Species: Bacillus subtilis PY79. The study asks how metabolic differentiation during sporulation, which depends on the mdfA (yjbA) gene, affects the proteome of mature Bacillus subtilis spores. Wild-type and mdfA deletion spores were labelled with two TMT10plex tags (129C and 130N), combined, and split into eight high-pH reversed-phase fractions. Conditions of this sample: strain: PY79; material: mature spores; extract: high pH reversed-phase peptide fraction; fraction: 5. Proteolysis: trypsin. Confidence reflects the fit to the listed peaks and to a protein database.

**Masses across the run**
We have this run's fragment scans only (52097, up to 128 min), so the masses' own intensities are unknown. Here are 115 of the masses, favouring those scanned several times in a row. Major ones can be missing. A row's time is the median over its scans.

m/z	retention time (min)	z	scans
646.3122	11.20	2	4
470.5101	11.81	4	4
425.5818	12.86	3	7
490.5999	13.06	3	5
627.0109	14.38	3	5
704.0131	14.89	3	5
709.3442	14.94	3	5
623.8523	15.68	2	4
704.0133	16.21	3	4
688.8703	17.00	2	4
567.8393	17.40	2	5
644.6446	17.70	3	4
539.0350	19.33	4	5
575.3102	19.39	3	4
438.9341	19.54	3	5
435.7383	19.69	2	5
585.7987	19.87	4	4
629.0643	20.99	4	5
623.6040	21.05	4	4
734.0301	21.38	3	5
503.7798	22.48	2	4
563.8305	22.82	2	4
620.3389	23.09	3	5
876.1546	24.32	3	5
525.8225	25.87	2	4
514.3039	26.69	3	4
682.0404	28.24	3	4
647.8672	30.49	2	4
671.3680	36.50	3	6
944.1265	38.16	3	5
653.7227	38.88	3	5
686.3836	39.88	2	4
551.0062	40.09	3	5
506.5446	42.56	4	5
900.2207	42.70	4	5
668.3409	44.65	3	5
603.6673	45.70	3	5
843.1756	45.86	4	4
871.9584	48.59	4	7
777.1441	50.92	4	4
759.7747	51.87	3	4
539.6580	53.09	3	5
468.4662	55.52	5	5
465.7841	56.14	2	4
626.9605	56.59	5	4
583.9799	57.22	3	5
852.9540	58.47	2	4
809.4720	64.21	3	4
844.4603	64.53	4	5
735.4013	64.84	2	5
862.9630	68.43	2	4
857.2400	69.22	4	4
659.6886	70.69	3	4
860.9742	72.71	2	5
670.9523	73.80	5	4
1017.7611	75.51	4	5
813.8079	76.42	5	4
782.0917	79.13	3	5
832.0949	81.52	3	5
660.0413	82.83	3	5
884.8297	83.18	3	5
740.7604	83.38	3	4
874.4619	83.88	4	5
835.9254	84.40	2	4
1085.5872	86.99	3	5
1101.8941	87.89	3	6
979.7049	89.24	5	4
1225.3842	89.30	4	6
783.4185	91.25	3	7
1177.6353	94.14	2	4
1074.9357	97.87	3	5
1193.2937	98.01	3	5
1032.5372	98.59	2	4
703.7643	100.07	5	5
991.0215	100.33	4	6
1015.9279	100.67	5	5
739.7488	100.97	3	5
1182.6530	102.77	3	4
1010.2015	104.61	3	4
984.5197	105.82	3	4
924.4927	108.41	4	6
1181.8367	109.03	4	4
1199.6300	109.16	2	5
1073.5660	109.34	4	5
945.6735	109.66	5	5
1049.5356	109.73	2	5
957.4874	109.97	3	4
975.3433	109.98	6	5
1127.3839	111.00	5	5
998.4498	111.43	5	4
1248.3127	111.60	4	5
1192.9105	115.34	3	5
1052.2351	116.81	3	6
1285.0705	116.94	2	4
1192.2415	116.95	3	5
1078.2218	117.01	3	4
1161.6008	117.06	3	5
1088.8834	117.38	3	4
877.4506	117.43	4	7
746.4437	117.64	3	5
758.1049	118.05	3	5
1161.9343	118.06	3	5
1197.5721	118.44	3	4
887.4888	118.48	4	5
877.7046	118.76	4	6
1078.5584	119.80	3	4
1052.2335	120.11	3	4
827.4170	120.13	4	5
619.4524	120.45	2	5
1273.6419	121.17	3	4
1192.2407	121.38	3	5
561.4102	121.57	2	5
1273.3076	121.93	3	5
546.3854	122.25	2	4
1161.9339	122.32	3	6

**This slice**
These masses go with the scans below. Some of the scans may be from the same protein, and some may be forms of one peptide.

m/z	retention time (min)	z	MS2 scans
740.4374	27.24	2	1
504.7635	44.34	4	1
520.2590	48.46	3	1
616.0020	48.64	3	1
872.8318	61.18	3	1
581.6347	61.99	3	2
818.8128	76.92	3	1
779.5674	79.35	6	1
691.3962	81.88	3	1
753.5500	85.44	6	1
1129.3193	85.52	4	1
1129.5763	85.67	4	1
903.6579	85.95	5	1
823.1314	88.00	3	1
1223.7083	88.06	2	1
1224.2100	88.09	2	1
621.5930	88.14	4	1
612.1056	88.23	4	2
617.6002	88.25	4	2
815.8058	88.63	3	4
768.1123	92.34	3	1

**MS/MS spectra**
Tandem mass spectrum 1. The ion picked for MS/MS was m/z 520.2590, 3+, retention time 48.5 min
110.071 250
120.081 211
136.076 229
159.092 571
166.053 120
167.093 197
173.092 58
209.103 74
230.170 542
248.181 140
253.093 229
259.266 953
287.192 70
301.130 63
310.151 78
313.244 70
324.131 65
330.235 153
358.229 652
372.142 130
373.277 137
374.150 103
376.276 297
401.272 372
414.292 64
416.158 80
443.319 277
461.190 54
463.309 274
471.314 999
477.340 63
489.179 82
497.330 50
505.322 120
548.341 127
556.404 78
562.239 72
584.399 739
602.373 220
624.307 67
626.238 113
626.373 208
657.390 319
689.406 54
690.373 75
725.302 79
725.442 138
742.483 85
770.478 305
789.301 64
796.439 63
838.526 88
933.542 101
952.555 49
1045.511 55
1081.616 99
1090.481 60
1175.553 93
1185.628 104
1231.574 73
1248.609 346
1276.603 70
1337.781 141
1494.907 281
Fragment assignments:
- 166.053: y1+ +M(+15.99)
- 374.150: y3+ +HA
- 489.179: y4+ +D
- 626.238: y5+ +H
- 789.301: y6+ +Y
- 287.192: b1+ +(+229.16)-G
- 358.229: b2+ +A
- 471.314: b3+ +I
- 584.399: b4+ +L
- 770.478: b5+ +W
- 933.542: b6+ +Y
- 1185.628: b8+ +HD
- 173.092: y2-CH4SO+
- 310.151: y3-CH4SO+
- 562.239: y5-CH4SO+
- 725.302: y6-CH4SO+
- 330.235: a2+
- 443.319: a3+
- 556.404: a4+
- 742.483: a5+
- 209.103: internal HA
- 253.093: internal HD
- 301.130: internal YH
- 324.131: internal DHA
- 416.158: internal YHD
- 461.190: internal HDHA
- 110.071: H immonium
- 136.076: Y immonium
- 159.092: W immonium
- 230.170: intact tag
Peptide: (+229.16)-GAILWYHDHAM(+15.99)
Confidence in the match: very strong
From: Laccase (cotA, P07788)

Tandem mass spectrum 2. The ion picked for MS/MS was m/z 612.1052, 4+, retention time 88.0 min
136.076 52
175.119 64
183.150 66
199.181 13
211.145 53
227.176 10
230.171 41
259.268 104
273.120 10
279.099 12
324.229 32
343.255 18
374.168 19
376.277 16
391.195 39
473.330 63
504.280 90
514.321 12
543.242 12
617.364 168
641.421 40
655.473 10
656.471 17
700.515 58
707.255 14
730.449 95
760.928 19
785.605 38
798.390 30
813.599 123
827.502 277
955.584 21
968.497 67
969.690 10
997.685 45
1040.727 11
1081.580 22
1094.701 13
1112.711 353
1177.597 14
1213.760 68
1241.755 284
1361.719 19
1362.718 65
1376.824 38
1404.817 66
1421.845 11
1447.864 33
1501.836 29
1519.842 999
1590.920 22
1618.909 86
Fragment assignments:
- 175.119: y1+ +R
- 391.195: y3+ +TD
- 504.280: y4+ +I
- 617.364: y5+ +L
- 730.449: y6+ +L
- 827.502: y7+ +P
- 343.255: b1+ +(+229.16)-L
- 700.515: b2+ +K(+229.16)
- 813.599: b3+ +L
- 997.685: b5+ +PS
- 1112.711: b6+ +D
- 1241.755: b7+ +E
- 1404.817: b8+ +Y
- 1519.842: b9+ +D
- 1618.909: b10+ +V
- 273.120: y2-NH3+
- 374.168: y3-NH3+
- 1094.701: b6-H2O+
- 1501.836: b9-H2O+
- 785.605: a3+
- 969.690: a5+
- 1213.760: a7+
- 1376.824: a8+
- 1590.920: a10+
- 183.150: internal LP-CO
- 199.181: internal LL-CO
- 211.145: internal LP
- 227.176: internal LL
- 279.099: internal YD
- 324.229: internal PLL
- 707.255: internal PSDEYD
- 136.076: Y immonium
- 230.171: intact tag
Peptide: (+229.16)-LK(+229.16)LPSDEYDVPLLITDR
Confidence in the match: very strong
From: Laccase (cotA, P07788)

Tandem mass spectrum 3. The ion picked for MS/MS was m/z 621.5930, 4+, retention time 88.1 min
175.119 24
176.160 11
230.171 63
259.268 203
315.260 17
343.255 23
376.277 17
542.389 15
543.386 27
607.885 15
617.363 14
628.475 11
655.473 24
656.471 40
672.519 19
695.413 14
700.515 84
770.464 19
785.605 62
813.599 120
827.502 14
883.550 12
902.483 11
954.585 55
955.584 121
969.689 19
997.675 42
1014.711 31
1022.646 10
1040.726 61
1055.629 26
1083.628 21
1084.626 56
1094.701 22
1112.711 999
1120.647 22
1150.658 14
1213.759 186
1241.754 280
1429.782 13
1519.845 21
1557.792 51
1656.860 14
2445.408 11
Compared with scan 2, this peptide measures about 37.95 Da heavier. The peaks in common include that scan's b2+, b3+, b5+, b6+, b7+, y1+, y5+ and y7+. Moved by the same mass: scan 2's b9+ to 1557.792, b10+ to 1656.860.
Fragment assignments:
- 175.119: y1+ +R
- 617.363: y5+
- 827.502: y7+ +PL
- 343.255: b1+ +(+229.16)-L
- 700.515: b2+ +K(+229.16)
- 813.599: b3+ +L
- 997.675: b5+ +PS
- 1112.711: b6+ +D
- 1241.754: b7+ +E
- 1557.792: b9+ +YD(+37.95)
- 1656.860: b10+ +V
- 1094.701: b6-H2O+
- 315.260: a1+
- 672.519: a2+
- 785.605: a3+
- 969.689: a5+
- 1213.759: a7+
- 230.171: intact tag
Peptide: (+229.16)-LK(+229.16)LPSDEYDVPLLITDR + a calcium ion in place of two protons (+37.947 Da) (site open)
Confidence in the match: strong
From: Laccase (cotA, P07788)

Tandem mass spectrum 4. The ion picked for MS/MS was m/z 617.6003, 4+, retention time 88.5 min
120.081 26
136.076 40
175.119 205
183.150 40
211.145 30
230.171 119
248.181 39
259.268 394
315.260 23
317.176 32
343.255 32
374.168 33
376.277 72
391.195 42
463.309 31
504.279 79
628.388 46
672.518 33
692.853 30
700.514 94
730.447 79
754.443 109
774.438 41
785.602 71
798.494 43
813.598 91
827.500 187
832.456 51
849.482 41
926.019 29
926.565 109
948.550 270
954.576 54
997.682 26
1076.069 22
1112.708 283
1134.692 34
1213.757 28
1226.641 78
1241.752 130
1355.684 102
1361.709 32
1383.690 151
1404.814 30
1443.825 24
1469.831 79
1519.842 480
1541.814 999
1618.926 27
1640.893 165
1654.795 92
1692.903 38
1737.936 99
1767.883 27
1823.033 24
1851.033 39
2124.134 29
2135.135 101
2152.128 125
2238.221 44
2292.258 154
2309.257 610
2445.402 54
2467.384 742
Compared with scan 2, this peptide measures about 21.98 Da heavier. The peaks in common include scan 2's b6+, b7+, b8+, y1+, y3+, y4+, y6+ and y7+. Shifted by that mass: that scan's b9+ to 1541.814, b10+ to 1640.893.
Fragment assignments:
- 175.119: y1+ +R
- 391.195: y3+ +TD
- 504.279: y4+ +I
- 730.447: y6+ +LL
- 827.500: y7+ +P
- 926.565: y8+ +V
- 1226.641: y10+ +YD(+21.98)
- 1355.684: y11+ +E
- 1654.795: y14+ +PSD
- 1767.883: y15+ +L
- 343.255: b1+ +(+229.16)-L
- 700.514: b2+ +K(+229.16)
- 813.598: b3+ +L
- 997.682: b5+ +PS
- 1112.708: b6+ +D
- 1241.752: b7+ +E
- 1404.814: b8+ +Y
- 1541.814: b9+ +D(+21.98)
- 1640.893: b10+ +V
- 1737.936: b11+ +P
- 1851.033: b12+ +L
- 926.019: b12++
- 374.168: y3-NH3+
- 315.260: a1+
- 672.518: a2+
- 785.602: a3+
- 1213.757: a7+
- 1823.033: a12+
- 2467.384: parent+
- 183.150: internal LP-CO
- 211.145: internal LP
- 136.076: Y immonium
- 230.171: intact tag
Peptide: (+229.16)-LK(+229.16)LPSDEYDVPLLITDR and a sodium ion in place of a proton (+21.982 Da), position not fixed by the fragments
Confidence in the match: strong
From: Laccase (cotA, P07788)

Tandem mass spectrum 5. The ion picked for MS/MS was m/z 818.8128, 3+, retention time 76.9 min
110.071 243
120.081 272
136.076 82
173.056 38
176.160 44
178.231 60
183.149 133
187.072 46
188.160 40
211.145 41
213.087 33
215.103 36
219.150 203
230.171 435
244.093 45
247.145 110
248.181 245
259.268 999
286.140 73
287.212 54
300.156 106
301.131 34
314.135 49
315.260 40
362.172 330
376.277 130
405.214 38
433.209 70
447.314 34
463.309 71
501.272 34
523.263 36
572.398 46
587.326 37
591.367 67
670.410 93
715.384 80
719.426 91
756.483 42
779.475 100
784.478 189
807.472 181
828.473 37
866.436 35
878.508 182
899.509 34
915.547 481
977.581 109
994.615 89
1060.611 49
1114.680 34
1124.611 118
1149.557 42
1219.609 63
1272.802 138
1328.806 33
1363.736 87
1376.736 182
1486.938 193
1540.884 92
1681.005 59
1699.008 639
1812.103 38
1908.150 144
Fragment assignments:
- 376.277: y1+ +K(+229.16)
- 463.309: y2+ +S
- 591.367: y3+ +Q
- 719.426: y4+ +Q
- 915.547: y6+ +PV
- 1272.802: y7+ +K(+229.16)
- 1486.938: y9+ +TL
- 1699.008: y11+ +PD
- 1812.103: y12+ +I
- 247.145: b2+ +FV
- 362.172: b3+ +D
- 433.209: b4+ +A
- 1681.005: y11-H2O+
- 219.150: a2+
- 405.214: a4+
- 286.140: internal VDA
- 300.156: internal DAL
- 314.135: internal PDT
- 572.398: internal TLK(+229.16)
- 784.478: internal PDTLK(+229.16)
- 120.081: F immonium
- 230.171: intact tag
Peptide: FVDALPIPDTLK(+229.16)PVQQSK(+229.16)
Confidence in the match: very strong
From: Laccase (cotA, P07788)

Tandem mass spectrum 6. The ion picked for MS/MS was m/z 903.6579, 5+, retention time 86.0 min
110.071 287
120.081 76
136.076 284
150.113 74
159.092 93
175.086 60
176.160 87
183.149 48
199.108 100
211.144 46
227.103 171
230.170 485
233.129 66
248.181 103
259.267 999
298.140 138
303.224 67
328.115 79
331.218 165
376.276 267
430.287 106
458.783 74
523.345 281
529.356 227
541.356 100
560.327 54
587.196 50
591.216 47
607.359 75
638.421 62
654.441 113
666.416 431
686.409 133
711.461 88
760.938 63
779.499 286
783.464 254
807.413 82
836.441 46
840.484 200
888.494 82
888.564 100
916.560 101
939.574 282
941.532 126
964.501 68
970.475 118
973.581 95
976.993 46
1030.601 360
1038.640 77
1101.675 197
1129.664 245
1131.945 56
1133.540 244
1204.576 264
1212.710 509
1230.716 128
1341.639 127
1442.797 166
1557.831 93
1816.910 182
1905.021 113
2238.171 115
Fragment assignments:
- 376.276: y1+ +K(+229.16)
- 523.345: y2+ +F
- 686.409: y3+ +Y
- 783.464: y4+ +P
- 840.484: y5+ +G
- 941.532: y6+ +T
- 1905.021: y12+
- 2238.171: y14+ +WF
- 331.218: b1+ +(+229.16)-T
- 430.287: b2+ +V
- 529.356: b3+ +V
- 666.416: b4+ +H
- 779.499: b5+ +L
- 916.560: b6+ +H
- 458.783: b6++
- 973.581: b7+ +G
- 1030.601: b8+ +G
- 1129.664: b9+ +V
- 1230.716: b10+ +T
- 1442.797: b12+ +PD
- 1557.831: b13+ +D
- 1816.910: b16+ +SDG
- 1212.710: b10-H2O+
- 303.224: a1+
- 638.421: a4+
- 888.564: a6+
- 1101.675: a9+
- 199.108: internal TP
- 227.103: internal PE
- 298.140: internal PEA
- 328.115: internal PDD
- 560.327: internal SK(+229.16)D
- 587.196: internal PDDSDG
- 110.071: H immonium
- 120.081: F immonium
- 136.076: Y immonium
- 159.092: W immonium
- 230.170: intact tag
Peptide: (+229.16)-TVVHLHGGVTPDDSDGYPEAWFSK(+229.16)DFEQTGPYFK(+229.16)
Confidence in the match: very strong
From: Laccase (cotA, P07788)

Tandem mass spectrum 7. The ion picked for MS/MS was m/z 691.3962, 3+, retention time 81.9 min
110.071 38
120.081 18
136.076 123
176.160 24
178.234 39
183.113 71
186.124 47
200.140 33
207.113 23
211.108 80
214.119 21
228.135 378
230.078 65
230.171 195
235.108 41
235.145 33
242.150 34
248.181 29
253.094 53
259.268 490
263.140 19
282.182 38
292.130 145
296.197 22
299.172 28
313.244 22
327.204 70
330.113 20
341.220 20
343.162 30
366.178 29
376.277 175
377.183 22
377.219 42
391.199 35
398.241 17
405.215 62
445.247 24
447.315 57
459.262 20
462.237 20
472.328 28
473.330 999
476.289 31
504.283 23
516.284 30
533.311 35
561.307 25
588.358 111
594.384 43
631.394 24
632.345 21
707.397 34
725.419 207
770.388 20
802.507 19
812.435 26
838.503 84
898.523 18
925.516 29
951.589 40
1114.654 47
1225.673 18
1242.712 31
Fragment assignments:
- 376.277: y1+ +K(+229.16)
- 473.330: y2+ +P
- 588.358: y3+ +D
- 725.419: y4+ +H
- 838.503: y5+ +I
- 951.589: y6+ +I
- 1114.654: y7+ +Y
- 1242.712: y9+ +GA
- 228.135: b2+ +LN
- 327.204: b3+ +V
- 561.307: b5+ +YA
- 1225.673: y9-NH3+
- 211.108: b2-NH3+
- 200.140: a2+
- 533.311: a5+
- 186.124: internal NV-CO
- 207.113: internal YA-CO
- 214.119: internal NV
- 235.108: internal YA
- 235.145: internal VY-CO
- 242.150: internal AGL
- 253.094: internal HD
- 263.140: internal VY
- 292.130: internal YAG
- 341.220: internal AGLV
- 366.178: internal IHD
- 377.183: internal NVY
- 391.199: internal VYAG
- 405.215: internal YAGL
- 110.071: H immonium
- 136.076: Y immonium
- 230.171: intact tag
Peptide: LNVYAGLVGAYIIHDPK(+229.16)
Confidence in the match: very strong
From: Laccase (cotA, P07788)

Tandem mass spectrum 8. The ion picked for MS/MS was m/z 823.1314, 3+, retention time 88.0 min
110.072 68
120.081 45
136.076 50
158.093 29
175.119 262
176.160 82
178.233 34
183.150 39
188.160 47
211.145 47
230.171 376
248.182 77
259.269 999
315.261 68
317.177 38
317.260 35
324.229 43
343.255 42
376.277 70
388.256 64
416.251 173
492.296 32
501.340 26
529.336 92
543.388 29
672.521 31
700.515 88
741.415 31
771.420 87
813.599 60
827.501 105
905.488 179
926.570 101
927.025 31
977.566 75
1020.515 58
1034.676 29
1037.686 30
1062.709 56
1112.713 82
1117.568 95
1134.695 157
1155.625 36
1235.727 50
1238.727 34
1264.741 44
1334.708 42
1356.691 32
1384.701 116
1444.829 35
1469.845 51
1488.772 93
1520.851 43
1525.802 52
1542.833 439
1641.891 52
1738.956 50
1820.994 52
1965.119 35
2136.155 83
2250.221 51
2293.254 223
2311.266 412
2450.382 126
Fragment assignments:
- 175.119: y1+ +R
- 827.501: y7+
- 926.570: y8+ +V
- 343.255: b1+ +(+229.16)-L
- 700.515: b2+ +K(+229.16)
- 813.599: b3+ +L
- 1134.695: b6+ +PSD(+21.98)
- 771.420: b9++ +EYD
- 158.093: y1-NH3+
- 315.261: a1+
- 672.521: a2+
- 324.229: internal PLL
- 136.076: Y immonium
- 230.171: intact tag
Peptide: (+229.16)-LK(+229.16)LPSDEYDVPLLITDR with a sodium ion in place of a proton (+21.982 Da) (unlocalised)
Confidence in the match: weak
From: Laccase (cotA, P07788), if the peptide is right

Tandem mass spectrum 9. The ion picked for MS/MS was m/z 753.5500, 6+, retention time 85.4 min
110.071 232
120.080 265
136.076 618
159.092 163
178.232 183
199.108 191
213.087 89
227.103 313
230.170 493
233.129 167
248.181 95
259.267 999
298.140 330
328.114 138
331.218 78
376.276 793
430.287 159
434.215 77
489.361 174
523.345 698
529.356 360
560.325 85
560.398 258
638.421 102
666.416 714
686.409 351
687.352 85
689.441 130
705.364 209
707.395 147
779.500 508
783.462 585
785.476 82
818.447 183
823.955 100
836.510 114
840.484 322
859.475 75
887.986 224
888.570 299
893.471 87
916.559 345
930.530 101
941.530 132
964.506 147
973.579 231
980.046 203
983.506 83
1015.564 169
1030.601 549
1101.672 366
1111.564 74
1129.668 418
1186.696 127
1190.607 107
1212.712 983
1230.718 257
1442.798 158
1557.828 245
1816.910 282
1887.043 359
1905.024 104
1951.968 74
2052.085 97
Fragment assignments:
- 376.276: y1+ +K(+229.16)
- 523.345: y2+ +F
- 686.409: y3+ +Y
- 783.462: y4+ +P
- 840.484: y5+ +G
- 941.530: y6+ +T
- 1905.024: y12+
- 2052.085: y13+ +F
- 331.218: b1+ +(+229.16)-T
- 430.287: b2+ +V
- 529.356: b3+ +V
- 666.416: b4+ +H
- 779.500: b5+ +L
- 916.559: b6+ +H
- 973.579: b7+ +G
- 1030.601: b8+ +G
- 1129.668: b9+ +V
- 1230.718: b10+ +T
- 1442.798: b12+ +PD
- 1557.828: b13+ +D
- 1816.910: b16+ +SDG
- 1212.712: b10-H2O+
- 638.421: a4+
- 1101.672: a9+
- 199.108: internal TP
- 213.087: internal PD
- 227.103: internal PE
- 298.140: internal PEA
- 328.114: internal PDD
- 560.325: internal SK(+229.16)D
- 707.395: internal FSK(+229.16)D
- 110.071: H immonium
- 120.080: F immonium
- 136.076: Y immonium
- 159.092: W immonium
- 230.170: intact tag
Peptide: (+229.16)-TVVHLHGGVTPDDSDGYPEAWFSK(+229.16)DFEQTGPYFK(+229.16) as its M+2 isotope
Confidence in the match: very strong
From: Laccase (cotA, P07788)

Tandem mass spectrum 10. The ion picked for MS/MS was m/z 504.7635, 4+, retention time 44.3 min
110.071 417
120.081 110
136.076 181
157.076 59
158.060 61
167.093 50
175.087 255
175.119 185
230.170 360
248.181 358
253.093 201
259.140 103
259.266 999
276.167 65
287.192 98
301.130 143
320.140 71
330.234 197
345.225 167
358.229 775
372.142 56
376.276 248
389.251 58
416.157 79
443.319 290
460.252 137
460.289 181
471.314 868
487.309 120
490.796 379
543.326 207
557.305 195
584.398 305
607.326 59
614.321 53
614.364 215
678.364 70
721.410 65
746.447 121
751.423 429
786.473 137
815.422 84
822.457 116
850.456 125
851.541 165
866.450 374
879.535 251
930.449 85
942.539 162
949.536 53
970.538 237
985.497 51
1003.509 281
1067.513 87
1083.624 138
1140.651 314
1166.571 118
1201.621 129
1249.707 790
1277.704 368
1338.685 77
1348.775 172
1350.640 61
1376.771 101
Relative to scan 1, this peptide measures about 457.27 Da heavier. The peaks in common include that scan's b1+, b2+, b3+ and b4+.
Fragment assignments:
- 175.119: y1+ +R
- 276.167: y2+ +T
- 389.251: y3+ +L
- 460.289: y4+ +A
- 607.326: y5+ +M(+15.99)
- 678.364: y6+ +A
- 815.422: y7+ +H
- 930.449: y8+ +D
- 1067.513: y9+ +H
- 287.192: b1+ +(+229.16)-G
- 358.229: b2+ +A
- 471.314: b3+ +I
- 584.398: b4+ +L
- 786.473: b5+ +W(+15.99)
- 949.536: b6+ +Y
- 1201.621: b8+ +HD
- 1338.685: b9+ +H
- 259.140: y2-NH3+
- 543.326: y5-CH4SO+
- 614.364: y6-CH4SO+
- 751.423: y7-CH4SO+
- 866.450: y8-CH4SO+
- 1003.509: y9-CH4SO+
- 1166.571: y10-CH4SO+
- 330.234: a2+
- 443.319: a3+
- 416.157: internal YHD
- 110.071: H immonium
- 136.076: Y immonium
- 230.170: intact tag
Peptide: (+229.16)-GAILW(+15.99)YHDHAM(+15.99)ALTR
Confidence in the match: strong
From: Laccase (cotA, P07788)

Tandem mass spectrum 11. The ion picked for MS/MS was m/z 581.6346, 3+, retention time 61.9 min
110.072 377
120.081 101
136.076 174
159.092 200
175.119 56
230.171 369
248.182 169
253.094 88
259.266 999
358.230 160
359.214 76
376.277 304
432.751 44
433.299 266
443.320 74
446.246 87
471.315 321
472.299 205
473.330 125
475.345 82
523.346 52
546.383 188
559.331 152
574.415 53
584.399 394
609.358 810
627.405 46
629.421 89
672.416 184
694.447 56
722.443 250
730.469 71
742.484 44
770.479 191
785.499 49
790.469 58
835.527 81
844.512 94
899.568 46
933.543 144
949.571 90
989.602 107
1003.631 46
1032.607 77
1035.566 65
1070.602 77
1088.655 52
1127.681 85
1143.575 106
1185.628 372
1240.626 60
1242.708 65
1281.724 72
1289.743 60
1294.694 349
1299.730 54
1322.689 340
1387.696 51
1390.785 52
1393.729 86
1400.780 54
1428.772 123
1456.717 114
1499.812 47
Compared with scan 1, the neutral mass is about 184.13 Da heavier. Recurring here: that scan's b2+, b3+, b4+, b5+, b6+ and b8+.
Fragment assignments:
- 1456.717: y12+
- 358.230: b2+ +(+229.16)-GA
- 471.315: b3+ +I
- 584.399: b4+ +L
- 770.479: b5+ +W
- 933.543: b6+ +Y
- 1070.602: b7+ +H
- 1185.628: b8+ +D
- 1322.689: b9+ +H
- 1393.729: b10+ +A
- 443.320: a3+
- 742.484: a5+
- 1294.694: a9+
- 110.072: H immonium
- 136.076: Y immonium
- 159.092: W immonium
- 230.171: intact tag
Peptide: (+229.16)-GAILWYHDHAM(+15.99)AL
Confidence in the match: very strong
From: Laccase (cotA, P07788)

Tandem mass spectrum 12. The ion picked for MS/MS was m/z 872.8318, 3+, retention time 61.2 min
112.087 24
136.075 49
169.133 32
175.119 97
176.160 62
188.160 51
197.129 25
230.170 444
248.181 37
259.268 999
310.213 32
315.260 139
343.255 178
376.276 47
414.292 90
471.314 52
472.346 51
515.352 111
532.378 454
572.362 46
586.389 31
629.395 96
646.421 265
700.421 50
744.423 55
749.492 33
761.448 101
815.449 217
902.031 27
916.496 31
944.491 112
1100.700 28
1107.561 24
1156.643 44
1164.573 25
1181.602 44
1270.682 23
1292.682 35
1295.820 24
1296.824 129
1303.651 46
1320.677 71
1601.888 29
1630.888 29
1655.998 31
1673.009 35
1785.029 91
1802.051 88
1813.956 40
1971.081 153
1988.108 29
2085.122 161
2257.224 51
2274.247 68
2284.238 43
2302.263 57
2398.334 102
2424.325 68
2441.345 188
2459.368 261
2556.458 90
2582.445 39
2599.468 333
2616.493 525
Fragment assignments:
- 175.119: y1+ +R
- 532.378: y2+ +K(+229.16)
- 646.421: y3+ +N
- 761.448: y4+ +N(+0.98)
- 1100.700: y7+ +LLL
- 1296.824: y9+ +PV
- 1673.009: y12+ +YGR
- 1802.051: y13+ +Q(+0.98)
- 2274.247: y18+
- 343.255: b1+ +(+229.16)-L
- 414.292: b2+ +A
- 471.314: b3+ +G
- 572.362: b4+ +T
- 700.421: b5+ +Q
- 815.449: b6+ +D
- 944.491: b7+ +Q(+0.98)
- 1107.561: b8+ +Y
- 1164.573: b9+ +G
- 1320.677: b10+ +R
- 1971.081: b16+
- 2085.122: b17+ +N
- 515.352: y2-NH3+
- 629.395: y3-NH3+
- 744.423: y4-NH3+
- 1785.029: y13-NH3+
- 2257.224: y18-NH3+
- 1303.651: b10-NH3+
- 315.260: a1+
- 916.496: a7+
- 1292.682: a10+
- 2616.493: parent+
- 169.133: internal PV-CO
- 197.129: internal PV
- 310.213: internal PVL
- 112.087: R-NH3 immonium
- 136.075: Y immonium
- 230.170: intact tag
Peptide: (+229.16)-LAGTQDQ(+0.98)YGRPVLLLN(+0.98)NK(+229.16)R
Confidence in the match: strong
Runners-up: (+229.16)-LAGTQDQ(+0.98)YGRPVLLLNN(+0.98)K(+229.16)R - very weak
The doubt is over which residue is modified.
From: a variant or close relative of Laccase (cotA, P07788)

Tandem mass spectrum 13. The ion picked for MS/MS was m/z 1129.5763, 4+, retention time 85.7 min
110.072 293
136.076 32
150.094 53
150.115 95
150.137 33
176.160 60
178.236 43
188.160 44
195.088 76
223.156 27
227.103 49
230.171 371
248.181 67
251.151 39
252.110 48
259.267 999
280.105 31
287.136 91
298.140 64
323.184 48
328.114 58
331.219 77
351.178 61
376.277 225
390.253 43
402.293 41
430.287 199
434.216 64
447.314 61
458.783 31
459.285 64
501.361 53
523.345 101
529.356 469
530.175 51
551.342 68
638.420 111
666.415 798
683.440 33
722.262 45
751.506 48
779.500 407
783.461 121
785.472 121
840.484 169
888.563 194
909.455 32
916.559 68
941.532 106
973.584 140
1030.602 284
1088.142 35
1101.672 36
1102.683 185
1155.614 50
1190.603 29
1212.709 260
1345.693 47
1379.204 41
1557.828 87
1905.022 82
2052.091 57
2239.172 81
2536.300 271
Fragment assignments:
- 376.277: y1+ +K(+229.16)
- 523.345: y2+ +F
- 783.461: y4+ +PY
- 840.484: y5+ +G
- 941.532: y6+ +T
- 1345.693: y9+ +FEQ
- 1905.022: y12+ +SK(+229.16)D
- 2052.091: y13+ +F
- 331.219: b1+ +(+229.16)-T
- 430.287: b2+ +V
- 529.356: b3+ +V
- 666.415: b4+ +H
- 779.500: b5+ +L
- 390.253: b5++
- 916.559: b6+ +H
- 458.783: b6++
- 973.584: b7+ +G
- 1030.602: b8+ +G
- 1557.828: b13+
- 1212.709: b10-H2O+
- 402.293: a2+
- 501.361: a3+
- 638.420: a4+
- 751.506: a5+
- 888.563: a6+
- 195.088: internal HG
- 223.156: internal HL-CO
- 227.103: internal PE
- 251.151: internal HL
- 252.110: internal HGG
- 287.136: internal QTG
- 298.140: internal PEA
- 328.114: internal PDD
- 351.178: internal HGGV
- 530.175: internal PDDSD
- 110.072: H immonium
- 136.076: Y immonium
- 230.171: intact tag
- 459.285: b6++ isotope
Peptide: (+229.16)-TVVHLHGGVTPDDSDGYPEAWFSK(+229.16)DFEQTGPYFK(+229.16) as its M+1 isotope
Confidence in the match: very strong
From: Laccase (cotA, P07788)

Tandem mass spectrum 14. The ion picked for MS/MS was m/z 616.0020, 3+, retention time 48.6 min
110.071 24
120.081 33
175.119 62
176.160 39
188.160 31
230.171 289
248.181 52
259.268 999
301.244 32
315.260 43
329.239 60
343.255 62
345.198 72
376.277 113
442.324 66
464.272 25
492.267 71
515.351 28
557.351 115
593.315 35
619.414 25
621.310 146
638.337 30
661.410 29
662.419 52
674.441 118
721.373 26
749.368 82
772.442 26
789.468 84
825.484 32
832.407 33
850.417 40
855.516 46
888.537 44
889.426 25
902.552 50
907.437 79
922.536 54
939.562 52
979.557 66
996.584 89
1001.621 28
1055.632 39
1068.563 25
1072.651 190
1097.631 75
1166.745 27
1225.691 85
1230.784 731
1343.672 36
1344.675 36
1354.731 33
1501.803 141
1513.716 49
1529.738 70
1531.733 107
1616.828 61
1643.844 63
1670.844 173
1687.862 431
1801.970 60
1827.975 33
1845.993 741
Fragment assignments:
- 175.119: y1+ +R
- 939.562: y5+
- 996.584: y6+ +G
- 1097.631: y7+ +T
- 1225.691: y8+ +Q
- 1354.731: y9+ +E
- 1501.803: y10+ +F
- 345.198: b1+ +(+229.16)-D
- 492.267: b2+ +F
- 621.310: b3+ +E
- 749.368: b4+ +Q
- 850.417: b5+ +T
- 907.437: b6+ +G
- 515.351: y2-NH3+
- 662.419: y3-NH3+
- 825.484: y4-NH3+
- 922.536: y5-NH3+
- 979.557: y6-NH3+
- 832.407: b5-H2O+
- 889.426: b6-H2O+
- 464.272: a2+
- 593.315: a3+
- 721.373: a4+
- 1845.993: parent+
- 120.081: F immonium
- 230.171: intact tag
Peptide: (+229.16)-DFEQTGPYFK(+229.16)R
Confidence in the match: very strong
From: Laccase (cotA, P07788)

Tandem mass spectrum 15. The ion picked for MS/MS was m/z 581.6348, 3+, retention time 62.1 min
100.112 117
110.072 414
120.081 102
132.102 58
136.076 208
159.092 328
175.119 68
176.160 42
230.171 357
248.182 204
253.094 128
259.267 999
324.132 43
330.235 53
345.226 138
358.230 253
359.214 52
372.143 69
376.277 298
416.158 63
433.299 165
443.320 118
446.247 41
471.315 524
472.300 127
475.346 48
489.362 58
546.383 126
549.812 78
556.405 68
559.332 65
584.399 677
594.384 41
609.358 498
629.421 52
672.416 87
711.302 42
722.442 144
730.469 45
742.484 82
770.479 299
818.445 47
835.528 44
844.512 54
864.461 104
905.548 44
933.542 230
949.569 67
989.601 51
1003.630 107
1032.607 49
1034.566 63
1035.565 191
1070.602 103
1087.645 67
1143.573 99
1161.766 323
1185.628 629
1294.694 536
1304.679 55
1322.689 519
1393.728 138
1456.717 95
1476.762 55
The same precursor as scan 11 and at about the same time. Shared peaks include that scan's b4+, b5+, b6+, b7+, b8+, b9+, b10+ and y12+.
Fragment assignments:
- 132.102: y1+ +L
- 1456.717: y12+
- 358.230: b2+ +(+229.16)-GA
- 471.315: b3+ +I
- 584.399: b4+ +L
- 770.479: b5+ +W
- 933.542: b6+ +Y
- 1070.602: b7+ +H
- 1185.628: b8+ +D
- 1322.689: b9+ +H
- 1393.728: b10+ +A
- 1304.679: b9-H2O+
- 1476.762: b11-CH4SO+
- 330.235: a2+
- 443.320: a3+
- 556.405: a4+
- 742.484: a5+
- 905.548: a6+
- 1294.694: a9+
- 253.094: internal HD
- 324.132: internal DHA
- 416.158: internal YHD
- 110.072: H immonium
- 136.076: Y immonium
- 159.092: W immonium
- 230.171: intact tag
Peptide: (+229.16)-GAILWYHDHAM(+15.99)AL
Confidence in the match: very strong
From: Laccase (cotA, P07788)

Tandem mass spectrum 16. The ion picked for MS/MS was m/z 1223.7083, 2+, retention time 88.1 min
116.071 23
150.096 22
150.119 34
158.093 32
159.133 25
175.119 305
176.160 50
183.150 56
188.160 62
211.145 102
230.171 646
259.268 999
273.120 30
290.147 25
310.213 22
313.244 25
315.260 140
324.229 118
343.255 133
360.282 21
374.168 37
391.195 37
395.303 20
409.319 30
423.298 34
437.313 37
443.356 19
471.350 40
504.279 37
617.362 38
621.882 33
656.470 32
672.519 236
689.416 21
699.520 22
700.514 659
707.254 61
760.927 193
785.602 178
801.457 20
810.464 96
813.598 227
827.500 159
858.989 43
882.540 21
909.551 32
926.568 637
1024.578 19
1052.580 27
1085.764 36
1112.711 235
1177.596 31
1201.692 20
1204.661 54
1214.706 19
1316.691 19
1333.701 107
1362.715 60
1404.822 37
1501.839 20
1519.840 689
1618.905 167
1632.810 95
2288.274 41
Fragment assignments:
- 175.119: y1+ +R
- 290.147: y2+ +D
- 391.195: y3+ +T
- 504.279: y4+ +I
- 617.362: y5+ +L
- 827.500: y7+ +PL
- 926.568: y8+ +V
- 1204.661: y10+ +YD
- 1333.701: y11+ +E
- 1632.810: y14+ +PSD
- 343.255: b1+ +(+229.16)-L
- 700.514: b2+ +K(+229.16)
- 813.598: b3+ +L
- 1112.711: b6+ +PSD
- 1404.822: b8+ +EY
- 1519.840: b9+ +D
- 1618.905: b10+ +V
- 158.093: y1-NH3+
- 273.120: y2-NH3+
- 374.168: y3-NH3+
- 909.551: y8-NH3+
- 1024.578: y9-NH3+
- 1501.839: b9-H2O+
- 315.260: a1+
- 672.519: a2+
- 785.602: a3+
- 183.150: internal LP-CO
- 211.145: internal LP
- 310.213: internal VPL
- 324.229: internal PLL
- 423.298: internal VPLL
- 437.313: internal PLLI
- 443.356: internal K(+229.16)L-CO
- 471.350: internal K(+229.16)L
- 707.254: internal PSDEYD
- 230.171: intact tag
Peptide: (+229.16)-LK(+229.16)LPSDEYDVPLLITDR as its M+1 isotope
Confidence in the match: very strong
From: Laccase (cotA, P07788)

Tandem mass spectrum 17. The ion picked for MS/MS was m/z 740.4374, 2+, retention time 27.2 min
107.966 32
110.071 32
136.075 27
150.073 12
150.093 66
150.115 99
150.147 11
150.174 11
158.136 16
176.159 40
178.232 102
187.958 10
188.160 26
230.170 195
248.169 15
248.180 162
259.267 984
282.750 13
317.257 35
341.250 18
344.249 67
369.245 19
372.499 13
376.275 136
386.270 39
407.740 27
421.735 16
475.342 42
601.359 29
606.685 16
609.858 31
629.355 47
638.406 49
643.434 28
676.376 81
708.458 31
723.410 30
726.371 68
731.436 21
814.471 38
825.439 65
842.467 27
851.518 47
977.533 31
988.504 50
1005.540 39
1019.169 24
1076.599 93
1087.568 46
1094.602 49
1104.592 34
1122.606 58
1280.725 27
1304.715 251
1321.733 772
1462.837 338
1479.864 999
Fragment assignments:
- 376.275: y1+ +K(+229.16)
- 475.342: y2+ +V
- 638.406: y3+ +Y
- 369.245: y4++ +V
- 851.518: y5+ +N
- 1094.602: y7+ +NE
- 386.270: b1+ +(+229.16)-R
- 629.355: b3+ +NE
- 842.467: b5+ +NV
- 421.735: b5++
- 1104.592: b7+ +YV
- 1076.599: y7-H2O+
- 726.371: b4-NH3+
- 825.439: b5-NH3+
- 988.504: b6-NH3+
- 1087.568: b7-NH3+
- 601.359: a3+
- 814.471: a5+
- 731.436: parent-H2O++
- 1479.864: parent+
- 136.075: Y immonium
- 230.170: intact tag
Peptide: (+229.16)-RNENVYVK(+229.16)
Confidence in the match: very strong
From: Laccase (cotA, P07788)

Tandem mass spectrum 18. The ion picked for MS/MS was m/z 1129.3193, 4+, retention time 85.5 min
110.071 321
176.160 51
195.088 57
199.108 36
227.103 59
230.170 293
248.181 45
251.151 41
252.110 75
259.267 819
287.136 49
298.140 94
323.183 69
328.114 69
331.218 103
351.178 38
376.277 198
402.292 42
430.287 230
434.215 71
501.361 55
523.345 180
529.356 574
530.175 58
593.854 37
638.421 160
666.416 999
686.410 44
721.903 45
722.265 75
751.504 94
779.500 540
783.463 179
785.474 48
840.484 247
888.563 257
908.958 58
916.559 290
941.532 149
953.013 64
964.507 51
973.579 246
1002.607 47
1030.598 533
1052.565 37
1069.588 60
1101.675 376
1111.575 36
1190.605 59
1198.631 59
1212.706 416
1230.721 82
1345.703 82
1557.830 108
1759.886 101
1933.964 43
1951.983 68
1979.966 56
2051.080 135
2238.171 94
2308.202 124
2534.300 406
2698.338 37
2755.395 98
Same neutral mass as scan 6, at another charge and at about the same time. The peaks in common include that scan's b13+, y1+, y2+, y3+, y4+, y5+, y6+ and y14+.
Fragment assignments:
- 376.277: y1+ +K(+229.16)
- 523.345: y2+ +F
- 686.410: y3+ +Y
- 783.463: y4+ +P
- 840.484: y5+ +G
- 941.532: y6+ +T
- 1069.588: y7+ +Q
- 1198.631: y8+ +E
- 1345.703: y9+ +F
- 953.013: y12++ +SK(+229.16)D
- 2238.171: y14+ +WF
- 2755.395: y19+
- 331.218: b1+ +(+229.16)-T
- 430.287: b2+ +V
- 529.356: b3+ +V
- 666.416: b4+ +H
- 779.500: b5+ +L
- 916.559: b6+ +H
- 973.579: b7+ +G
- 1030.598: b8+ +G
- 1230.721: b10+ +VT
- 721.903: b12++ +PD
- 1557.830: b13+ +D
- 1759.886: b15+ +SD
- 908.958: b16++ +G
- 1979.966: b17+ +Y
- 1052.565: y7-NH3+
- 1212.706: b10-H2O+
- 402.292: a2+
- 501.361: a3+
- 638.421: a4+
- 751.504: a5+
- 888.563: a6+
- 1002.607: a8+
- 1951.983: a17+
- 195.088: internal HG
- 199.108: internal TP
- 227.103: internal PE
- 251.151: internal HL
- 252.110: internal HGG
- 287.136: internal QTG
- 298.140: internal PEA
- 328.114: internal PDD
- 351.178: internal HGGV
- 530.175: internal PDDSD
- 110.071: H immonium
- 230.170: intact tag
Peptide: (+229.16)-TVVHLHGGVTPDDSDGYPEAWFSK(+229.16)DFEQTGPYFK(+229.16)
Confidence in the match: very strong
From: Laccase (cotA, P07788)

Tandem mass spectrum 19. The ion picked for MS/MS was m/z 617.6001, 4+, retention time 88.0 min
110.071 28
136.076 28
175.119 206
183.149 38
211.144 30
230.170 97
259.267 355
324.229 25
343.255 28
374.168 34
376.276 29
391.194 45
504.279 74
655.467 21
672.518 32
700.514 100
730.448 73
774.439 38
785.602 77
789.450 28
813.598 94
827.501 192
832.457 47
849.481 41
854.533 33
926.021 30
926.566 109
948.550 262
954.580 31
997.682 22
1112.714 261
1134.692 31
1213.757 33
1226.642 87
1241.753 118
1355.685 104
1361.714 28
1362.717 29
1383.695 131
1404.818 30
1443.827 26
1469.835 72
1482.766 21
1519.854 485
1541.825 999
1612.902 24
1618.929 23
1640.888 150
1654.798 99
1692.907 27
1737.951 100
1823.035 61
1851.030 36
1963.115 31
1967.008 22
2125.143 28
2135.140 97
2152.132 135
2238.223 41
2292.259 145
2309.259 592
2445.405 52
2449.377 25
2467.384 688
Same precursor as scan 4. The peaks in common include scan 4's y3+, y4+, y6+, y7+, y8+, y10+, y11+ and y14+.
Fragment assignments:
- 175.119: y1+ +R
- 391.194: y3+ +TD
- 504.279: y4+ +I
- 730.448: y6+ +LL
- 827.501: y7+ +P
- 926.566: y8+ +V
- 1226.642: y10+ +YD(+21.98)
- 1355.685: y11+ +E
- 1654.798: y14+ +PSD
- 2125.143: y16+ +K(+229.16)L
- 343.255: b1+ +(+229.16)-L
- 700.514: b2+ +K(+229.16)
- 813.598: b3+ +L
- 997.682: b5+ +PS
- 1112.714: b6+ +D
- 1241.753: b7+ +E
- 1404.818: b8+ +Y
- 1541.825: b9+ +D(+21.98)
- 1640.888: b10+ +V
- 1737.951: b11+ +P
- 1851.030: b12+ +L
- 926.021: b12++
- 374.168: y3-NH3+
- 672.518: a2+
- 785.602: a3+
- 1213.757: a7+
- 1612.902: a10+
- 1823.035: a12+
- 2467.384: parent+
- 183.149: internal LP-CO
- 211.144: internal LP
- 324.229: internal PLL
- 136.076: Y immonium
- 230.170: intact tag
Peptide: (+229.16)-LK(+229.16)LPSDEYDVPLLITDR, carrying a sodium ion in place of a proton (+21.982 Da) at an undetermined site
Confidence in the match: strong
From: Laccase (cotA, P07788)

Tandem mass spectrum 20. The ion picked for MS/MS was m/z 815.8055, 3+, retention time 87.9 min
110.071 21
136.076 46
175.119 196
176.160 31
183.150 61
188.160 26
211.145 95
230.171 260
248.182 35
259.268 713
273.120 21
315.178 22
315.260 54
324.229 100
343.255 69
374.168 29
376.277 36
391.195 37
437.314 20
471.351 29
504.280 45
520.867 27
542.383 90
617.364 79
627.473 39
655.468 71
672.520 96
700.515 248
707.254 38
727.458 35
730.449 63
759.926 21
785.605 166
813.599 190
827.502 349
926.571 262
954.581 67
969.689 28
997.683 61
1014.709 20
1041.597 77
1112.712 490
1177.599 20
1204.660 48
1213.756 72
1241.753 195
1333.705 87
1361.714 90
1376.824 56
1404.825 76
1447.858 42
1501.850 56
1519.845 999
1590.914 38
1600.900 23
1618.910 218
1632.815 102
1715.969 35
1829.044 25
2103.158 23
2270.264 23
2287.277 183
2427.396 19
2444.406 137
Same neutral mass as scan 2, at another charge and at about the same time. The peaks in common include that scan's b9+, b10+, y1+, y3+, y4+, y5+, y6+ and y7+.
Fragment assignments:
- 175.119: y1+ +R
- 391.195: y3+ +TD
- 504.280: y4+ +I
- 617.364: y5+ +L
- 730.449: y6+ +L
- 827.502: y7+ +P
- 926.571: y8+ +V
- 1041.597: y9+ +D
- 1204.660: y10+ +Y
- 1333.705: y11+ +E
- 1632.815: y14+ +PSD
- 2103.158: y16+ +K(+229.16)L
- 343.255: b1+ +(+229.16)-L
- 700.515: b2+ +K(+229.16)
- 813.599: b3+ +L
- 997.683: b5+ +PS
- 1112.712: b6+ +D
- 1241.753: b7+ +E
- 1404.825: b8+ +Y
- 1519.845: b9+ +D
- 1618.910: b10+ +V
- 1715.969: b11+ +P
- 1829.044: b12+ +L
- 273.120: y2-NH3+
- 374.168: y3-NH3+
- 1600.900: b10-H2O+
- 315.260: a1+
- 672.520: a2+
- 785.605: a3+
- 969.689: a5+
- 1213.756: a7+
- 1376.824: a8+
- 1590.914: a10+
- 183.150: internal LP-CO
- 211.145: internal LP
- 324.229: internal PLL
- 437.314: internal PLLI
- 471.351: internal K(+229.16)L
- 707.254: internal PSDEYD
- 136.076: Y immonium
- 230.171: intact tag
Peptide: (+229.16)-LK(+229.16)LPSDEYDVPLLITDR
Confidence in the match: very strong
From: Laccase (cotA, P07788)

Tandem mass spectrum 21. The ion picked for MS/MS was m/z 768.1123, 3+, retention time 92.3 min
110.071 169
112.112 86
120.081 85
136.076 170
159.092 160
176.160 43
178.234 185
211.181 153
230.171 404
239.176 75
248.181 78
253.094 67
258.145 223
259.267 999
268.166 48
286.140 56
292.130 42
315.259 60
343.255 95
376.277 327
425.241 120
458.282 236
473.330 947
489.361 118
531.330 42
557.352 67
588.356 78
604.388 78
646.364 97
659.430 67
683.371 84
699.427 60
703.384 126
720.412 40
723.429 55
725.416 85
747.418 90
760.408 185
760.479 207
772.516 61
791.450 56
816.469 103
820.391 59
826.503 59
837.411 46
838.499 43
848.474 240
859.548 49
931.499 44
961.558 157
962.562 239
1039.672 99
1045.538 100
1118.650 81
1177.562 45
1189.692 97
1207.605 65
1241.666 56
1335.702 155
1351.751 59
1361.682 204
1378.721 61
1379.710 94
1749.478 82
Against scan 7, the neutral mass is about 230.15 Da heavier. Shared peaks include scan 7's y1+, y2+, y3+, y4+ and y5+. Moved by the same mass: scan 7's b2+ to 458.282, b3+ to 557.352, b5+ to 791.450.
Fragment assignments:
- 376.277: y1+ +K(+229.16)
- 473.330: y2+ +P
- 588.356: y3+ +D
- 725.416: y4+ +H
- 838.499: y5+ +I
- 343.255: b1+ +(+229.16)-L
- 458.282: b2+ +N(+0.98)
- 557.352: b3+ +V
- 720.412: b4+ +Y
- 791.450: b5+ +A
- 848.474: b6+ +G
- 961.558: b7+ +L
- 1351.751: b11+
- 703.384: b4-NH3+
- 315.259: a1+
- 292.130: internal YAG
- 110.071: H immonium
- 136.076: Y immonium
- 230.171: intact tag
Peptide: (+229.16)-LN(+0.98)VYAGLVGAYIIHDPK(+229.16)
Confidence in the match: very strong
From: Laccase (cotA, P07788)

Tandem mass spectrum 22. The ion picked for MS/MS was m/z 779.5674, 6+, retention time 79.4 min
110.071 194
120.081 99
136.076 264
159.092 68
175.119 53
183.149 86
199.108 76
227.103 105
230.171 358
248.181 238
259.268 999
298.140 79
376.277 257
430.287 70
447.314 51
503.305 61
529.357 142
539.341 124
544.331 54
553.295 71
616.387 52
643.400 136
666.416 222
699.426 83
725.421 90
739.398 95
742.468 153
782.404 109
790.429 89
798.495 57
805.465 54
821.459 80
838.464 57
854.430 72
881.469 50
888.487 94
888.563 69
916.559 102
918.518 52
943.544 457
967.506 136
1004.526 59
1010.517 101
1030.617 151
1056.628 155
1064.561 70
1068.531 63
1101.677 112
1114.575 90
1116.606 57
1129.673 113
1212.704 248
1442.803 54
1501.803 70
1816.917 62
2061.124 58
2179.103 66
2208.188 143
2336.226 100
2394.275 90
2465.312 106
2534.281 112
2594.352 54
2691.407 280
Fragment assignments:
- 175.119: y1+ +R
- 1501.803: y10+
- 2061.124: y13+ +SK(+229.16)D
- 2208.188: y14+ +F
- 2394.275: y15+ +W
- 2465.312: y16+ +A
- 2594.352: y17+ +E
- 2691.407: y18+ +P
- 430.287: b2+ +(+229.16)-TV
- 529.357: b3+ +V
- 666.416: b4+ +H
- 916.559: b6+ +LH
- 1129.673: b9+ +GGV
- 1442.803: b12+ +TPD
- 1816.917: b16+
- 1212.704: b10-H2O+
- 888.563: a6+
- 1101.677: a9+
- 298.140: internal PEA
- 110.071: H immonium
- 120.081: F immonium
- 136.076: Y immonium
- 159.092: W immonium
- 230.171: intact tag
Peptide: (+229.16)-TVVHLHGGVTPDDSDGYPEAWFSK(+229.16)DFEQTGPYFK(+229.16)R as its M+2 isotope
Confidence in the match: strong
From: Laccase (cotA, P07788)

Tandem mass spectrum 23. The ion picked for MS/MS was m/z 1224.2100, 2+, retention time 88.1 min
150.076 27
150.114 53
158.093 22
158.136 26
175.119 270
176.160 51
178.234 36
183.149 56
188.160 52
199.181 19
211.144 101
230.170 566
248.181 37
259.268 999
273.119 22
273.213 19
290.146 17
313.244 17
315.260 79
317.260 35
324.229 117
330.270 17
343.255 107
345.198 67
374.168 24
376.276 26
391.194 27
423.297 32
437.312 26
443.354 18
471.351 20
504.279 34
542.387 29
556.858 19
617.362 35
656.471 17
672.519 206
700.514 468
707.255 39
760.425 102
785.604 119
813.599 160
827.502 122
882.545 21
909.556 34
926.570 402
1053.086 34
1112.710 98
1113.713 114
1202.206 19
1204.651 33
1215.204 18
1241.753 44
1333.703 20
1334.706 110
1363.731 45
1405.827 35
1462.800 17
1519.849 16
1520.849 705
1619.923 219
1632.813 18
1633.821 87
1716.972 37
Fragment assignments:
- 175.119: y1+ +R
- 290.146: y2+ +D
- 391.194: y3+ +T
- 504.279: y4+ +I
- 617.362: y5+ +L
- 827.502: y7+ +PL
- 926.570: y8+ +V
- 1204.651: y10+ +YD
- 1333.703: y11+ +E
- 1632.813: y14+ +PSD
- 343.255: b1+ +(+229.16)-L
- 700.514: b2+ +K(+229.16)
- 813.599: b3+ +L
- 1112.710: b6+ +PSD
- 1241.753: b7+ +E
- 1519.849: b9+ +YD
- 760.425: b9++
- 158.093: y1-NH3+
- 273.119: y2-NH3+
- 374.168: y3-NH3+
- 315.260: a1+
- 672.519: a2+
- 785.604: a3+
- 324.229: internal PLL
- 423.297: internal VPLL
- 437.312: internal PLLI
- 707.255: internal PSDEYD
- 230.170: intact tag
- 1113.713: b6+ isotope
- 1334.706: y11+ isotope
- 1520.849: b9+ isotope
- 1633.821: y14+ isotope
Peptide: (+229.16)-LK(+229.16)LPSDEYDVPLLITDR as its M+2 isotope
Confidence in the match: very strong
From: Laccase (cotA, P07788)

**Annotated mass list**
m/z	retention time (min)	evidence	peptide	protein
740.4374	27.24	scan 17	(+229.16)-RNENVYVK(+229.16)	cotA
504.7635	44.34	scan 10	(+229.16)-GAILW(+15.99)YHDHAM(+15.99)ALTR	cotA
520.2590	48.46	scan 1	(+229.16)-GAILWYHDHAM(+15.99)	cotA
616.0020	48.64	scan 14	(+229.16)-DFEQTGPYFK(+229.16)R	cotA
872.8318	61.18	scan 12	(+229.16)-LAGTQDQ(+0.98)YGRPVLLLN(+0.98)NK(+229.16)R (site uncertain)	a variant or close relative of cotA
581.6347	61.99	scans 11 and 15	(+229.16)-GAILWYHDHAM(+15.99)AL	cotA
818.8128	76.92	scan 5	FVDALPIPDTLK(+229.16)PVQQSK(+229.16)	cotA
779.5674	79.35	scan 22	(+229.16)-TVVHLHGGVTPDDSDGYPEAWFSK(+229.16)DFEQTGPYFK(+229.16)R as its M+2 isotope	cotA
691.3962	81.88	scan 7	LNVYAGLVGAYIIHDPK(+229.16)	cotA
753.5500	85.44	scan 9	(+229.16)-TVVHLHGGVTPDDSDGYPEAWFSK(+229.16)DFEQTGPYFK(+229.16) as its M+2 isotope	cotA
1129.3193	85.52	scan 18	(+229.16)-TVVHLHGGVTPDDSDGYPEAWFSK(+229.16)DFEQTGPYFK(+229.16)	cotA
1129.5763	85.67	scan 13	(+229.16)-TVVHLHGGVTPDDSDGYPEAWFSK(+229.16)DFEQTGPYFK(+229.16) as its M+1 isotope	cotA
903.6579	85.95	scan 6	(+229.16)-TVVHLHGGVTPDDSDGYPEAWFSK(+229.16)DFEQTGPYFK(+229.16)	cotA
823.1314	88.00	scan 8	(+229.16)-LK(+229.16)LPSDEYDVPLLITDR and a sodium ion in place of a proton (+21.982 Da), position not fixed by the fragments (only a guess)	cotA, if the peptide is right
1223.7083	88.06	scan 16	(+229.16)-LK(+229.16)LPSDEYDVPLLITDR as its M+1 isotope	cotA
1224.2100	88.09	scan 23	(+229.16)-LK(+229.16)LPSDEYDVPLLITDR as its M+2 isotope	cotA
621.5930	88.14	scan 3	(+229.16)-LK(+229.16)LPSDEYDVPLLITDR + a calcium ion in place of two protons (+37.947 Da) (site open)	cotA
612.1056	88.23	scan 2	(+229.16)-LK(+229.16)LPSDEYDVPLLITDR	cotA
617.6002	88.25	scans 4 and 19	(+229.16)-LK(+229.16)LPSDEYDVPLLITDR, carrying a sodium ion in place of a proton (+21.982 Da) at an undetermined site	cotA
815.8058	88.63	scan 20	(+229.16)-LK(+229.16)LPSDEYDVPLLITDR	cotA
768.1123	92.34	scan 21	(+229.16)-LN(+0.98)VYAGLVGAYIIHDPK(+229.16)	cotA

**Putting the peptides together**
- Scans 1, 2, 3, 4, 5, 6, 7, 9, 10, 11, 12, 13, 14, 15, 16, 17, 18, 19, 20, 21, 22 and 23: 11 peptides of Laccase (cotA, P07788) or of its close relatives. Scan 8 may belong here too.